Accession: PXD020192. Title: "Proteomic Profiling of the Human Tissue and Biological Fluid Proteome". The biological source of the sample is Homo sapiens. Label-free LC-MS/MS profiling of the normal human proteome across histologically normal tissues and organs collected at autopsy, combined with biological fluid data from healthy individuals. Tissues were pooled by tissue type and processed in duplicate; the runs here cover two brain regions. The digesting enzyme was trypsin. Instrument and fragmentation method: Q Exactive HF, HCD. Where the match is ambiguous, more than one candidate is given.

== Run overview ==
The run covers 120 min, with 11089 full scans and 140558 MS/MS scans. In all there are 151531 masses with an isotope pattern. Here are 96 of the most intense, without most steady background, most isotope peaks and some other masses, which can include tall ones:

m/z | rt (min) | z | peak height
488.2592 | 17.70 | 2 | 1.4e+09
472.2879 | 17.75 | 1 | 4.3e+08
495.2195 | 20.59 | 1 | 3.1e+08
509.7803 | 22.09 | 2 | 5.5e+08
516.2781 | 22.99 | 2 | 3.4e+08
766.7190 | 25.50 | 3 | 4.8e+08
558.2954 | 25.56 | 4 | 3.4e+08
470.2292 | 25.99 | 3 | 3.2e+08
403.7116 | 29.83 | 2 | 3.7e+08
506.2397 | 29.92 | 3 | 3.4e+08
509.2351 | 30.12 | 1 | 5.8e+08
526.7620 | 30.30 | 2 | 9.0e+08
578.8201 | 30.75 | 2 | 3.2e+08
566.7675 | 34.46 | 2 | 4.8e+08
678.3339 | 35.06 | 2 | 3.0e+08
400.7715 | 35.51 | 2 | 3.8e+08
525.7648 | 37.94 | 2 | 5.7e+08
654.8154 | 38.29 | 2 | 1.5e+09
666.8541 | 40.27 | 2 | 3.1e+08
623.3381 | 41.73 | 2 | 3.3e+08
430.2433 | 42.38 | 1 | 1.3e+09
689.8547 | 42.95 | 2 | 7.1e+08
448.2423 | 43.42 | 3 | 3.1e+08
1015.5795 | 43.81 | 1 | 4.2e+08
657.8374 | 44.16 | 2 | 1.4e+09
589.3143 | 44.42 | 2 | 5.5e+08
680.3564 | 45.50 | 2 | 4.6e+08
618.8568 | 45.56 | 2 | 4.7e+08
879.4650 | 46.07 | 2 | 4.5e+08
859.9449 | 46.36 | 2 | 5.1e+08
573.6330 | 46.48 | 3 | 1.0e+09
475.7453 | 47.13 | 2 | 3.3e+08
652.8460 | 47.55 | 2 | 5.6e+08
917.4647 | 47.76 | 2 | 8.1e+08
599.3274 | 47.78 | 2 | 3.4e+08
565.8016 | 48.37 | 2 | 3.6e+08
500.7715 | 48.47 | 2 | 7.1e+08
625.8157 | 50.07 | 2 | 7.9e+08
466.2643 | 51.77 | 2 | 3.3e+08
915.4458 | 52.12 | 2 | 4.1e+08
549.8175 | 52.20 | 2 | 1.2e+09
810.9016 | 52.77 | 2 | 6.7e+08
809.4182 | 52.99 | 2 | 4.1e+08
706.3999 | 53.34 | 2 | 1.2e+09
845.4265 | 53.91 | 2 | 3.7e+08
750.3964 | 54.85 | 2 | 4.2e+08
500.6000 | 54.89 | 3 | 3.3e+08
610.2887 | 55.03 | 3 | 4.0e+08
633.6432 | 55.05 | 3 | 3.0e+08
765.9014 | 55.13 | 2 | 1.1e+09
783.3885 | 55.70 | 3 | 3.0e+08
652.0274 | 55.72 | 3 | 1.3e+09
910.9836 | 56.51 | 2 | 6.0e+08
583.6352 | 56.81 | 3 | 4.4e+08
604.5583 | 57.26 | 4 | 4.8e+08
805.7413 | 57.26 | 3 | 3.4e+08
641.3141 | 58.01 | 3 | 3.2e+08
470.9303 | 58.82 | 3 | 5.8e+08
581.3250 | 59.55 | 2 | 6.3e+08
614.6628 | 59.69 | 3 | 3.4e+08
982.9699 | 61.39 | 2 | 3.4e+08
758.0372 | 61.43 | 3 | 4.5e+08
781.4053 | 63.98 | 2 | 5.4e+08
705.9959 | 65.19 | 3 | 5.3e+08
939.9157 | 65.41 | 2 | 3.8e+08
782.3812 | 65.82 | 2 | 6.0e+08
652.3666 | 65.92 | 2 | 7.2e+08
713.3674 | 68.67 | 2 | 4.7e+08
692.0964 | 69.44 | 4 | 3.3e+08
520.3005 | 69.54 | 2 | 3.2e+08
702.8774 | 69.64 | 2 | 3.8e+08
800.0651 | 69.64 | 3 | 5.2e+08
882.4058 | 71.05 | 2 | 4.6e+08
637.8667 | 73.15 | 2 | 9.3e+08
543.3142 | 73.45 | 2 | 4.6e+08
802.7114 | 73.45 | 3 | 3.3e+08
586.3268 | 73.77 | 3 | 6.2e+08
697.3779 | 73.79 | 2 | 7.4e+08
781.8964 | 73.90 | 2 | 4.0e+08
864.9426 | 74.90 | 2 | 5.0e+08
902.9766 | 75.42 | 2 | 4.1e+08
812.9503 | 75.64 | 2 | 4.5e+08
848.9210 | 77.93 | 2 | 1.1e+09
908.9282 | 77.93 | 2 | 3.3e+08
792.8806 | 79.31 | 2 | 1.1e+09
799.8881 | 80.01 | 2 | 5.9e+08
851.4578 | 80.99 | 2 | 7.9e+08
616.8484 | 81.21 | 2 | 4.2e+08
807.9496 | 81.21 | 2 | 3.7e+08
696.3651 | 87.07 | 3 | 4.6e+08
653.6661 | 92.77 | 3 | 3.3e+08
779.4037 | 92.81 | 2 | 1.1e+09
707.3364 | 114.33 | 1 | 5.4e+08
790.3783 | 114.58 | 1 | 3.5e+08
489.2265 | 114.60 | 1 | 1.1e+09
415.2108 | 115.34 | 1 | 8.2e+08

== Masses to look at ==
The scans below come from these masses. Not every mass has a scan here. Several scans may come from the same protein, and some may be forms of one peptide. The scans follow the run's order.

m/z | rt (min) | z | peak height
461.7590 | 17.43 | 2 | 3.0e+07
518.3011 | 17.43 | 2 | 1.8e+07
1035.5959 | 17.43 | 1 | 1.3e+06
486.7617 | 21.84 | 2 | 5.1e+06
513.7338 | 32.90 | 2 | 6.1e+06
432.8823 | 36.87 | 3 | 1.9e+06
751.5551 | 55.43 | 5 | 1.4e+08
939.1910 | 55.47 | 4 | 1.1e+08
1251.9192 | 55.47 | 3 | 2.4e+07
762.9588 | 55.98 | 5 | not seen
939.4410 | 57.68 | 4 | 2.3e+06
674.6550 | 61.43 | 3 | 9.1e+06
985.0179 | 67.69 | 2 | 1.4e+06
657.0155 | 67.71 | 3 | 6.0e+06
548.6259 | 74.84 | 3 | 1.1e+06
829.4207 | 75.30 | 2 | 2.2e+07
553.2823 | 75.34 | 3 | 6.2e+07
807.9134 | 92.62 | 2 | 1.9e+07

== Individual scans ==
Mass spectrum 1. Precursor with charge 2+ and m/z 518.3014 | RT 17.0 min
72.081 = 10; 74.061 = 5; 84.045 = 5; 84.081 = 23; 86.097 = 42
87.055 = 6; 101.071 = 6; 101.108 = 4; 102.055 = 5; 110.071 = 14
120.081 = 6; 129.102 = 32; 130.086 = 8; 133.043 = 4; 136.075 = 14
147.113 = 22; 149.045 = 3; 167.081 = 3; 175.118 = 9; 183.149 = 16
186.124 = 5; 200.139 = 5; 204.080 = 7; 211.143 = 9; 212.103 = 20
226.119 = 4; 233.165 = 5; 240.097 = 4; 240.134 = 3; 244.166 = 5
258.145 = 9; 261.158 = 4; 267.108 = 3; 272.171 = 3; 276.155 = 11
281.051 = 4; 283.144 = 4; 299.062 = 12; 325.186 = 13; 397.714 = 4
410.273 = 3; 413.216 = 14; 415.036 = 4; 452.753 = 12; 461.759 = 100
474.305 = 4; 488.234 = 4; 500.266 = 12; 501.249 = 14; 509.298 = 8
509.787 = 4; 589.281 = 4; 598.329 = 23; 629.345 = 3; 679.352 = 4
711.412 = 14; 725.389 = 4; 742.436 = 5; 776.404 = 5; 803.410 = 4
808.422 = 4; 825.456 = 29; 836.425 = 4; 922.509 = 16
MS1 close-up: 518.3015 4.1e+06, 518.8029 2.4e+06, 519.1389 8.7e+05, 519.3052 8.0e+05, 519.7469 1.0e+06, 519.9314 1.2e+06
Best match: LPNLGKHEK
Probability: 0.99
Close rivals: none found
Annotated peaks:
y8^2+ 461.76
immonium L/I 86.10
y1-H2O 129.10
y7 825.46
immonium K-NH3 84.08
y5 598.33
y1 147.11
internal PN 212.10
a2 183.15
y8 922.51
immonium H 110.07
y6 711.41
y3 413.22
b3 325.19
y8-H2O^2+ 452.75
y2 276.16
b2 211.14
y2-H2O 258.15
precursor-H2O^2+ 509.30
y1-NH3 130.09
immonium N 87.06
immonium E-H2O 84.05
immonium E 102.06
b7-H2O 742.44
internal GK 186.12
precursor-NH3^2+ 509.79
immonium K 101.11
internal HE 267.11

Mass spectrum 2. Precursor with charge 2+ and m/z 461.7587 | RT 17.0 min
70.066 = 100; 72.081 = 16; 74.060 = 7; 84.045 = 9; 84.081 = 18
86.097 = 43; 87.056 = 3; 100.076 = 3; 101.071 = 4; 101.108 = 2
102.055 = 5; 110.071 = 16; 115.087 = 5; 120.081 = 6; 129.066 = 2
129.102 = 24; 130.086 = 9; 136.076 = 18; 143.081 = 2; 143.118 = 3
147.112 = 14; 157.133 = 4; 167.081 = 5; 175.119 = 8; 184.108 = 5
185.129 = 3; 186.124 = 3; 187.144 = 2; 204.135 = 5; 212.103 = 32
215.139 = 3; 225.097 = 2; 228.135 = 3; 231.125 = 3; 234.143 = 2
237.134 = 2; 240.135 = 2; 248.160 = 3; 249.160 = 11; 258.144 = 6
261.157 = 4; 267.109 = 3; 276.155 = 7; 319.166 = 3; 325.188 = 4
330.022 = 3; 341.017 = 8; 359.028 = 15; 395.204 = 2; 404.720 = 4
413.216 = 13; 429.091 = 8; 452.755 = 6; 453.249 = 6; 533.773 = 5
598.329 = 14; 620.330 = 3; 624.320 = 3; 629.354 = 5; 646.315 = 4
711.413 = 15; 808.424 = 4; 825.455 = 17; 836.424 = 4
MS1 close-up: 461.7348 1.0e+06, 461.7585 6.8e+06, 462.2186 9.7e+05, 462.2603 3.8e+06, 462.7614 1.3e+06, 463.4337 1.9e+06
Against scan 1, this peptide measures about 113.09 Da lighter. The two peak together, so the shorter may have broken off the longer in the ion source. Shared peaks include scan 1's y1, y2, y3, y5, y6 and y7. Moved by the same mass: that scan's b3 to 212.10 (b2 here).
Best match: PNLGKHEK
Probability: 0.99
Close rivals: none found
Annotated peaks:
immonium P 70.07
immonium L/I 86.10
b2 212.10
y1-H2O 129.10
immonium K-NH3 84.08
y7 825.46
immonium H 110.07
y6 711.41
y5 598.33
y1 147.11
y3 413.22
immonium E-H2O 84.05
y1-NH3 130.09
y2 276.16
y2-H2O 258.14
precursor-NH3^2+ 453.25
precursor-H2O^2+ 452.76
b6-H2O 629.35
a2 184.11
immonium E 102.06
y7-NH3 808.42
b3 325.19
y7-NH3^2+ 404.72
immonium N 87.06
internal HE 267.11
internal NL 228.14
internal GK 186.12
immonium K 101.11
y3-H2O 395.20

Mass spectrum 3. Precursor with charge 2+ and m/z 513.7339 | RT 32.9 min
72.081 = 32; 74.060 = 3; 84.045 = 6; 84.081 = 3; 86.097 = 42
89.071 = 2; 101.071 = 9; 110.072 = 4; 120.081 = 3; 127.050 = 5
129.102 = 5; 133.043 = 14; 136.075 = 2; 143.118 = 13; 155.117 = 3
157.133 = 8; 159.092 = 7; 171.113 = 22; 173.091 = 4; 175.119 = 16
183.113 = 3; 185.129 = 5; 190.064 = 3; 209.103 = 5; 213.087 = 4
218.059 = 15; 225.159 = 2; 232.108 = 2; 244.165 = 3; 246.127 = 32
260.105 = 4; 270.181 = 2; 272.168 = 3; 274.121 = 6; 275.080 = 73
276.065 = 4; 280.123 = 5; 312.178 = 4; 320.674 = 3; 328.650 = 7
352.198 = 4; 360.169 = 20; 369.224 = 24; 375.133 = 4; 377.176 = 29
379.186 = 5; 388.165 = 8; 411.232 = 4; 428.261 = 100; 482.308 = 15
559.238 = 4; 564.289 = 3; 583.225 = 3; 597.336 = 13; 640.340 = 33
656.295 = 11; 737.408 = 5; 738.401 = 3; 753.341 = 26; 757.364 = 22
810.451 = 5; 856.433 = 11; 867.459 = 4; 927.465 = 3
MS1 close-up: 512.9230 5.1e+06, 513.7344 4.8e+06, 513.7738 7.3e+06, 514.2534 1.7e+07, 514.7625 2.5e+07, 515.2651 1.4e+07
Best match: C[Carbamidomethyl]LPPHC[Carbamidomethyl]SR
Probability: 0.90
Close rivals: none found
Annotated peaks:
immonium L/I 86.10
a2 246.13
y6^2+ 377.18
y6 753.34
y1 175.12
a1 133.04
y5 656.30
y5^2+ 328.65
b2 274.12
y4^2+ 280.12
immonium H 110.07
y4 559.24

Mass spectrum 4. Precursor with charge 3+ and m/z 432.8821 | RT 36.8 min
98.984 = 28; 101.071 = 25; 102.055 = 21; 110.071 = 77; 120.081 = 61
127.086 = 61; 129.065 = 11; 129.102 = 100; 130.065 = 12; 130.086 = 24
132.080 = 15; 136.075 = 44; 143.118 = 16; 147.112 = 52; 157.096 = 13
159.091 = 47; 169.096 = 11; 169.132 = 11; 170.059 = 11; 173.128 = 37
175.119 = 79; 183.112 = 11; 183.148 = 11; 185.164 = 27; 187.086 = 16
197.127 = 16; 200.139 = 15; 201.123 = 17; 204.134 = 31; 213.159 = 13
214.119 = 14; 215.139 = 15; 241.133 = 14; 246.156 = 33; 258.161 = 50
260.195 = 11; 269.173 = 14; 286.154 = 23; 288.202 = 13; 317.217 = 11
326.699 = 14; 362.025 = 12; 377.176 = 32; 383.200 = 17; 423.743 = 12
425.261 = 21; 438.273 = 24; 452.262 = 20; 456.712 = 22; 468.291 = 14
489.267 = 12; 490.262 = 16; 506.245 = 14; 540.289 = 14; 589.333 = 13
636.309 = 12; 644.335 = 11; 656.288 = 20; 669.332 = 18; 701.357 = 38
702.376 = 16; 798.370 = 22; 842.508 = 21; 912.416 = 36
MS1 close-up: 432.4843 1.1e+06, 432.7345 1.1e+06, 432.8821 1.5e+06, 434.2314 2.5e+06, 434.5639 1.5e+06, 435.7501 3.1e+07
Best match: VWVNEEDHLR
Probability: 0.98
Close rivals: none found
Annotated peaks:
y1 175.12
immonium H 110.07
a2 258.16
immonium W 159.09
y7 912.42
b2 286.15
y6 798.37
y7^2+ 456.71
immonium E 102.06
y3 425.26
y5 669.33
y4 540.29
y8^2+ 506.25
y2 288.20

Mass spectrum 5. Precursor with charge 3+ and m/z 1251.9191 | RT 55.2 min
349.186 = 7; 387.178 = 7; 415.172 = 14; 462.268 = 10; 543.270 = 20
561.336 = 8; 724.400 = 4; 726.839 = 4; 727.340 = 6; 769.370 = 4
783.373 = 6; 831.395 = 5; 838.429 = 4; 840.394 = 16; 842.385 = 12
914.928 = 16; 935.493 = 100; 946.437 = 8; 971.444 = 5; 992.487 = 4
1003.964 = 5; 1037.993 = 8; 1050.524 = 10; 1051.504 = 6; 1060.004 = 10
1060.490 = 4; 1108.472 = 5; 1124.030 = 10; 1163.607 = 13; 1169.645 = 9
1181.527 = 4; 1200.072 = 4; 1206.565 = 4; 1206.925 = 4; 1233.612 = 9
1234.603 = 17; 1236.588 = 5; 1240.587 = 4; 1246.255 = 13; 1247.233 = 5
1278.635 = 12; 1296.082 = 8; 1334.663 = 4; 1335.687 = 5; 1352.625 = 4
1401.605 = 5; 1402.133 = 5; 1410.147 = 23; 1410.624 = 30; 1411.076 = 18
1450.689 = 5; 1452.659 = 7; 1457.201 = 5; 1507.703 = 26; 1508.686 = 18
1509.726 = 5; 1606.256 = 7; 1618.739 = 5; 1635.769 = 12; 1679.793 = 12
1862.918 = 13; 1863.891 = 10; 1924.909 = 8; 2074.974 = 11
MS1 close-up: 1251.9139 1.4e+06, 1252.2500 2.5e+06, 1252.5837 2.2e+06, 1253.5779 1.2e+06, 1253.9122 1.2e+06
Best match: HGGYKPSDEHKTDLNPDNLQGGDDLDPNYVLSSR
Probability: 0.99
Close rivals: none found
Annotated peaks:
y8 935.49
y14 1507.70
b26^2+ 1410.15
b5 543.27
b15^2+ 840.39
b4 415.17
y10 1163.61
precursor-NH3^3+ 1246.26
y17 1862.92
y15 1635.77
b15 1679.79
b8 842.39
y11 1278.64
y19 2074.97
y9 1050.52
y4 462.27
b19^2+ 1060.00
b20^2+ 1124.03
y5 561.34
b17^2+ 946.44
y19^2+ 1037.99
b24^2+ 1296.08
b13 1452.66
y3 349.19
y29^2+ 1606.26
a4 387.18
b14^2+ 783.37
b13^2+ iso1 727.34
y15-NH3 1618.74
b11 1236.59
b15-H2O^2+ 831.40
b10 1108.47
y13 1450.69
b26-NH3^2+ 1401.61
b25^2+ 1352.63
y22-H2O^2+ 1200.07
y6 724.40
b13^2+ 726.84

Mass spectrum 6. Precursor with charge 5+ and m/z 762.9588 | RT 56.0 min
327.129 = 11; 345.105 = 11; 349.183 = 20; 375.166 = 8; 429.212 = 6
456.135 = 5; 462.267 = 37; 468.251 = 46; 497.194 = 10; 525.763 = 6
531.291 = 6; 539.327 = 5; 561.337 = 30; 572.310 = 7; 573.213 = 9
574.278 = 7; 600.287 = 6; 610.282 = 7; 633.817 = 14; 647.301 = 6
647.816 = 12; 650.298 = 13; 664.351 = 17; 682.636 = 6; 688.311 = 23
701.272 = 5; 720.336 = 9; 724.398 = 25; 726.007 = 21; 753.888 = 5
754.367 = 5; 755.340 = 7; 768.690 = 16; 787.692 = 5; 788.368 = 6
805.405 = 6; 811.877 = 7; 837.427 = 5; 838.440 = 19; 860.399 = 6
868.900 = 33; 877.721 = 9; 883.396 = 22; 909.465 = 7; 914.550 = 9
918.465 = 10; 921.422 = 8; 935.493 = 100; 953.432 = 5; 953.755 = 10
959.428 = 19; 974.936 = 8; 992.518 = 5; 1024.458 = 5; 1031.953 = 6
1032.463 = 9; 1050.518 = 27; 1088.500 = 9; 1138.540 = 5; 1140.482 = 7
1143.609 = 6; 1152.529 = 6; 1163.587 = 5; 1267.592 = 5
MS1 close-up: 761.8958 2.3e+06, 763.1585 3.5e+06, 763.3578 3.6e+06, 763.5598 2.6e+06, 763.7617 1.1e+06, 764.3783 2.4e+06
Best match: [Carbamidomethyl]-HGGYKPSDEHKTDLNPDNLQGGDDLDPNYVLSSR
Probability: 0.30
Close rivals: H[Carbamidomethyl]GGYKPSDEHKTDLNPDNLQGGDDLDPNYVLSSR [0.25]; HGGYK[Carbamidomethyl]PSDEHKTDLNPDNLQGGDDLDPNYVLSSR [0.10]
The fragments leave the site open.
Annotated peaks (top candidate):
y8 935.49
y8^2+ 468.25
y4 462.27
b15^2+ 868.90
y5 561.34
y9 1050.52
y6 724.40
b18^3+ 688.31
b24^3+ 883.40
b19^3+ 726.01
y3 349.18
y7 838.44
b26^3+ 959.43
b20^3+ 768.69
b17^3+ 650.30
internal NPD 327.13
internal GGDD 345.11
y8-NH3 918.47
b19^2+ 1088.50
b18^2+ iso1 1032.46
b17^2+ 974.94
internal PNY 375.17
b14^2+ 811.88
b13^2+ 755.34
b5 600.29
b11^2+ 647.30
y9^2+ 525.76
b18^2+ 1031.95
b15-NH3^2+ 860.40
b20^2+ 1152.53
b21^3+ 787.69

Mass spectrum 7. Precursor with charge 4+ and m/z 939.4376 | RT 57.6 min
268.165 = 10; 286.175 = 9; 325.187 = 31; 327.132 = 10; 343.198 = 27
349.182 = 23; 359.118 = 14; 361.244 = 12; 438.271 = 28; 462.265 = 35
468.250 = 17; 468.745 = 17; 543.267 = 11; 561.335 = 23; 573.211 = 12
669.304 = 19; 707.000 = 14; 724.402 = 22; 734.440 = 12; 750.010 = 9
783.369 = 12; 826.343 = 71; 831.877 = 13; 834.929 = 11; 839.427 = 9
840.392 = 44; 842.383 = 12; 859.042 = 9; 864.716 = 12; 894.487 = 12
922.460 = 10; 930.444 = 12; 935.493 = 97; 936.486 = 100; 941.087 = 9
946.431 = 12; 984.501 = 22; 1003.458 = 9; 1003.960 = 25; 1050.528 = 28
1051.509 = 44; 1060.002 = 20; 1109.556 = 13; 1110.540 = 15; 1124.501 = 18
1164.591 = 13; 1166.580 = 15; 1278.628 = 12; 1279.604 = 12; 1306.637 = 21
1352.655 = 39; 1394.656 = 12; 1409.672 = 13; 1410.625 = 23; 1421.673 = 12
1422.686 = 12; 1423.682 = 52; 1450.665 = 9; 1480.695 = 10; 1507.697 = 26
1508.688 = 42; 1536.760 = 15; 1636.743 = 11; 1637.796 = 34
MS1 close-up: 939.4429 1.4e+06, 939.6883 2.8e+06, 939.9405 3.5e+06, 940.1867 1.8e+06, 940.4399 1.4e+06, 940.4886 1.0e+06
Compared with scan 5, this peptide measures about 0.99 Da heavier. The peaks in common include that scan's b14^2+, b15^2+, b17^2+, b19^2+, y3, y4, y5 and y6. Shifted by that mass: that scan's y8 to 936.49, y9 to 1051.51, y10 to 1164.59, y11 to 1279.60, y14 to 1508.69.
Best match: HGGYKPSDEHKTDLNPDNLQGGDDLDPN[Deamidated]YVLSSR
Probability: 0.98
Close rivals: none found
Annotated peaks:
y8 936.49
y9 1051.51
b15^2+ 840.39
y14 1508.69
y4 462.27
internal LNP 325.19
y5 561.34
y3 349.18
y6 724.40
b19^2+ 1060.00
b12^2+ 669.30
y8^2+ 468.75
b19^3+ 707.00
b15-NH3^2+ 831.88
y10 1164.59
y12 1394.66
b17^2+ 946.43
b14^2+ 783.37
y11 1279.60
b8 842.38
b5 543.27
y15 1636.74
internal NPD 327.13
b18^2+ 1003.46
y7 839.43

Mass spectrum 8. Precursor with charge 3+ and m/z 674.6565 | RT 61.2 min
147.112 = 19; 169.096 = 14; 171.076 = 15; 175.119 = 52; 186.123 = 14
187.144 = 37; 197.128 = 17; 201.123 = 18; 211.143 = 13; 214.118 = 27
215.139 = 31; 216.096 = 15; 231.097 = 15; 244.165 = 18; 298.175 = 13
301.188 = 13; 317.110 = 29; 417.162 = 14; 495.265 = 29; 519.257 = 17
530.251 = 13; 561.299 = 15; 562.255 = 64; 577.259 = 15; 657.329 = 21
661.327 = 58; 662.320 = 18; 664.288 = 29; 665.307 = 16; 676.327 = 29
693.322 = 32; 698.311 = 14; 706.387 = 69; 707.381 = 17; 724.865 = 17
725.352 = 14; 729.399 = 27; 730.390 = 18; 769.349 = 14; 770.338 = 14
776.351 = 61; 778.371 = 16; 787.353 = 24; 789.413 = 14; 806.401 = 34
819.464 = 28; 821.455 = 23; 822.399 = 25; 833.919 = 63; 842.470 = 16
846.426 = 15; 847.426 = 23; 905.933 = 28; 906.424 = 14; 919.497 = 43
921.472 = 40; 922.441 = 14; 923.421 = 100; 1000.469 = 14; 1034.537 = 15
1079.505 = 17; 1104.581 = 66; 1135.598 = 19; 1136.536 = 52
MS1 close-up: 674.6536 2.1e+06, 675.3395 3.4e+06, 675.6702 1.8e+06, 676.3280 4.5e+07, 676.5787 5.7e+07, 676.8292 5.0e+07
Best match: [Carbamidomethyl]-GTGGVDTAAVGGVFDVSNADR
Probability: 0.60
Close rivals: GTGGVD[Carbamidomethyl]TAAVGGVFDVSNADR [0.10]
The fragments leave the site open.
Annotated peaks (top candidate):
y8 923.42
y5 562.26
y7 776.35
y6 661.33
y1 175.12
y11 1136.54
internal GGV 214.12
b9 787.35
y10 1079.51
b2 216.10
b9-H2O 769.35
b8-H2O 698.31
b12 1000.47

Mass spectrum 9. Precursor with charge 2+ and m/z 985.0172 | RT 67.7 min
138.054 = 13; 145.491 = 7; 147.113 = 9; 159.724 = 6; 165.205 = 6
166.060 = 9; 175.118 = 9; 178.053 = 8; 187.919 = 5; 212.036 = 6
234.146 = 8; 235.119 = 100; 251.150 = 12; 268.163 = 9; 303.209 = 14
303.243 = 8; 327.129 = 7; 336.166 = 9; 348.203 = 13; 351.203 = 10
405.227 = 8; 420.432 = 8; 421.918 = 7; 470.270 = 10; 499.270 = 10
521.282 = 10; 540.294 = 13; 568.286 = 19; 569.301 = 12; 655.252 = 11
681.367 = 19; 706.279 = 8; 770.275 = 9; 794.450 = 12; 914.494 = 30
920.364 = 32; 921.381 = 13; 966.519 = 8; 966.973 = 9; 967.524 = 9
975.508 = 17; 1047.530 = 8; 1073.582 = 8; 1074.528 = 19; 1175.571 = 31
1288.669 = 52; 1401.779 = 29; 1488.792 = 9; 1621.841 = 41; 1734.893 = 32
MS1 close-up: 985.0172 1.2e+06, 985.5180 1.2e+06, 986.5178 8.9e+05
Best match: PHLGYILTC[Carbamidomethyl]PSNLGTGLR
Probability: 0.99
Close rivals: none found
Annotated peaks:
b2 235.12
y12 1288.67
y15 1621.84
y16 1734.89
y11 1175.57
y9 914.49
y13 1401.78
b5 568.29
b6 681.37
y10 1074.53
b3 348.20
a5 540.29
internal HL 251.15
b7 794.45
y1 175.12
b4 405.23

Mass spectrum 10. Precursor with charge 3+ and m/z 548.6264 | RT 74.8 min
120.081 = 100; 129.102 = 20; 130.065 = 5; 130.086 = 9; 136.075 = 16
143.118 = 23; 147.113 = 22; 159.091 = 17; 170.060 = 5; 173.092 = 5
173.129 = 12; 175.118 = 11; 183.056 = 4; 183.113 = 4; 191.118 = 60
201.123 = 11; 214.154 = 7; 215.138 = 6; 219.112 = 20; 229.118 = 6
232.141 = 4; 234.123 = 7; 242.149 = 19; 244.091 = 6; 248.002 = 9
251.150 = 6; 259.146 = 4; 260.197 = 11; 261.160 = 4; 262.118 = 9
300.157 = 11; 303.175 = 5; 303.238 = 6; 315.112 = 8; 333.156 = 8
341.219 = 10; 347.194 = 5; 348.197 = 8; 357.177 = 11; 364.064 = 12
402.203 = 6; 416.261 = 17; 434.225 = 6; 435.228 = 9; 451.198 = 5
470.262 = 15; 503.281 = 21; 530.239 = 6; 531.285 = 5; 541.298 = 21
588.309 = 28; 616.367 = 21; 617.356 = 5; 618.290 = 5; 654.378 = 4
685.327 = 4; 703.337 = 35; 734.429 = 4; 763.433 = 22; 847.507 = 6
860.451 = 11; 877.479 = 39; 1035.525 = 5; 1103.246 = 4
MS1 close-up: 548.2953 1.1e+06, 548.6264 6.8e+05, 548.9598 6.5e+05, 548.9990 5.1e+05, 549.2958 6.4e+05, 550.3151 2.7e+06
Best match: [Carbamidomethyl]-LAVEALSSLDGDLAGR
Probability: 0.70
Close rivals: none found
Annotated peaks:
y7 703.34
y6 588.31
a1 143.12
b5 541.30
b2 242.15
y4 416.26
b4 470.26
y1 175.12
internal AVE 300.16
internal GDLA 357.18
b3 341.22
a2 214.15
y3 303.18
y5 531.29
y2 232.14
b6 654.38
y7-H2O 685.33

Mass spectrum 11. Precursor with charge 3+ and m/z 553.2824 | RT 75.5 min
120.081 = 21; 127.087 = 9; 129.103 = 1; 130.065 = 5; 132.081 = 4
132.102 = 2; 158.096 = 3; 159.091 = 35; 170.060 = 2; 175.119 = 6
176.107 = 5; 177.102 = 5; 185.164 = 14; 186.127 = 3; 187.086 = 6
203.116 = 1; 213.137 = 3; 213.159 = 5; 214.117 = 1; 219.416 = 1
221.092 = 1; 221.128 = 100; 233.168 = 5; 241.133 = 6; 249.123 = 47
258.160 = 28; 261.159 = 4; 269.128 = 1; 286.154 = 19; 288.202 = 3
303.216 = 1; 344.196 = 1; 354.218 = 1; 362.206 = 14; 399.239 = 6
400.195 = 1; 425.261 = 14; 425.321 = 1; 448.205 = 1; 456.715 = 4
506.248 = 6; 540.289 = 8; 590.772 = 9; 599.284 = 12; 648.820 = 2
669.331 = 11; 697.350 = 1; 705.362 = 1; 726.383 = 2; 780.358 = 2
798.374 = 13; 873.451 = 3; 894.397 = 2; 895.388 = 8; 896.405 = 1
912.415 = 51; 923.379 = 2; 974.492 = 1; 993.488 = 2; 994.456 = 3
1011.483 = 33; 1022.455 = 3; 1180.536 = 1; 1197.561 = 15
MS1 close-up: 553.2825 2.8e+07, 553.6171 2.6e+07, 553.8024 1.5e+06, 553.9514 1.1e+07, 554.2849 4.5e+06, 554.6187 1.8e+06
Against scan 4, this peptide measures about 361.20 Da heavier. Recurring here: scan 4's y2, y3, y4, y5, y6, y7, y7^2+ and y8^2+.
Best match: TFLVWVNEEDHLR
Probability: 0.99
Close rivals: none found
Annotated peaks:
a2 221.13
y7 912.42
b2 249.12
immonium W 159.09
y8 1011.48
internal VW-CO 258.16
immonium F 120.08
internal VW 286.15
y9 1197.56
y3 425.26
internal LV-CO 185.16
b3 362.21
y6 798.37
y9^2+ 599.28
y5 669.33
y9-NH3^2+ 590.77
y4 540.29
y7-NH3 895.39
y1 175.12
internal LVW 399.24
y8^2+ 506.25
internal LV 213.16
internal FL 261.16
y7^2+ 456.72
y2 288.20
y8-NH3 994.46
y3^2+ 213.14
y10^2+ 648.82
y6-H2O 780.36
y7-H2O 894.40
internal VN 214.12
internal WVN 400.20
y9-NH3 1180.54
y11^2+ 705.36
b3-H2O 344.20

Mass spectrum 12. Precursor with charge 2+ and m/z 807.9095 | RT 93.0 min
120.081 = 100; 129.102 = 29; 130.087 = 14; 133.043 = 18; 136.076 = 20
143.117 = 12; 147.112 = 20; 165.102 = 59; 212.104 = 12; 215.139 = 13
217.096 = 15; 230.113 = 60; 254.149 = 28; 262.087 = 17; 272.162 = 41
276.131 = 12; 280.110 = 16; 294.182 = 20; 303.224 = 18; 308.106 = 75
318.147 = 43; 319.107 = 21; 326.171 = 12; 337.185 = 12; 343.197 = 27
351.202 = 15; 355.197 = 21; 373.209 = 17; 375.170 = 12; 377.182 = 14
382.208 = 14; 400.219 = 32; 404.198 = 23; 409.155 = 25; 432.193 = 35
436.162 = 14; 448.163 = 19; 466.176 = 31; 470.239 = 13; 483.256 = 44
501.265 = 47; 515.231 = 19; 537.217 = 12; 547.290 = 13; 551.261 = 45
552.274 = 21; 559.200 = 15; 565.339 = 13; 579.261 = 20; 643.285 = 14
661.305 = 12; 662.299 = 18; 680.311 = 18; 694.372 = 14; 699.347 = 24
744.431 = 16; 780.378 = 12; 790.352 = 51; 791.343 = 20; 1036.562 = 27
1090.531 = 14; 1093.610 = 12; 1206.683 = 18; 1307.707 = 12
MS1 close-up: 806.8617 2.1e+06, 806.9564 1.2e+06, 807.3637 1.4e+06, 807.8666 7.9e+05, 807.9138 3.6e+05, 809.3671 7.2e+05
Best match: FC[Carbamidomethyl]TGLTQIE[Carbamidomethyl]TLFK
Probability: 0.25
Close rivals: none found
Annotated peaks:
immonium F 120.08
b2 308.11
b7-H2O 790.35
internal TGL 272.16
internal C[Carbamidomethyl]TGL 432.19
internal GLTQ 400.22
b4 466.18
y1-H2O 129.10
internal TGL-H2O 254.15
internal LTQ 343.20
y8 1036.56
b3 409.16
internal C[Carbamidomethyl]TG 319.11
b5 579.26
y1 147.11
y2 294.18
b7-NH3 791.34
b4-H2O 448.16
b6-H2O 662.30
immonium C(cam) 133.04
b6 680.31
y10 1206.68
internal TGLT 373.21
a2 280.11
y5 694.37
y1-NH3 130.09
y11 1307.71

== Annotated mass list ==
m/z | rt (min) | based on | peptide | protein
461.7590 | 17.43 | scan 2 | PNLGKHEK | CKB
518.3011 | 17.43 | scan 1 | LPNLGKHEK | CKB
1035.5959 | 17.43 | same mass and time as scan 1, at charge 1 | LPNLGKHEK | CKB
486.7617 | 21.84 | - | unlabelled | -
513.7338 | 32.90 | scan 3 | C[Carbamidomethyl]LPPHC[Carbamidomethyl]SR | CKB
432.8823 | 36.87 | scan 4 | VWVNEEDHLR | CKB (or a close relative)
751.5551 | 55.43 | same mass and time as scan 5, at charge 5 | HGGYKPSDEHKTDLNPDNLQGGDDLDPNYVLSSR | CKB
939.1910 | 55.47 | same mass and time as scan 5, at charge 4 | HGGYKPSDEHKTDLNPDNLQGGDDLDPNYVLSSR | CKB
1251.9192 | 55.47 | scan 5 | HGGYKPSDEHKTDLNPDNLQGGDDLDPNYVLSSR | CKB
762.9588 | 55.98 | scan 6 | [Carbamidomethyl]-HGGYKPSDEHKTDLNPDNLQGGDDLDPNYVLSSR (only a guess) | CKB, if the peptide is right
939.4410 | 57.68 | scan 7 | HGGYKPSDEHKTDLNPDNLQGGDDLDPN[Deamidated]YVLSSR | CKB
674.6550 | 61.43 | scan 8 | [Carbamidomethyl]-GTGGVDTAAVGGVFDVSNADR (uncertain) | CKB, if the peptide is right
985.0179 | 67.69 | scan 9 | PHLGYILTC[Carbamidomethyl]PSNLGTGLR | CKB
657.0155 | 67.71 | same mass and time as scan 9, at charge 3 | PHLGYILTC[Carbamidomethyl]PSNLGTGLR | CKB
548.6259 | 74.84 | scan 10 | [Carbamidomethyl]-LAVEALSSLDGDLAGR (uncertain) | CKB, if the peptide is right
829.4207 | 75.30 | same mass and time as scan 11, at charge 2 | TFLVWVNEEDHLR | CKB
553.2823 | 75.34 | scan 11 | TFLVWVNEEDHLR | CKB
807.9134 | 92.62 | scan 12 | FC[Carbamidomethyl]TGLTQIE[Carbamidomethyl]TLFK (only a guess) | CKB, if the peptide is right

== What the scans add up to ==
- Scans 1, 2, 3, 4, 5, 7, 9 and 11: 7 peptides of Creatine kinase B-type (CKB, P12277). These scans cover residues 97-130, 141-148, 224-236, 275-292 and 299-307 of its 381 residues. 1 of the peptides could also come from a close relative. Scans 6, 8, 10 and 12 may belong here too.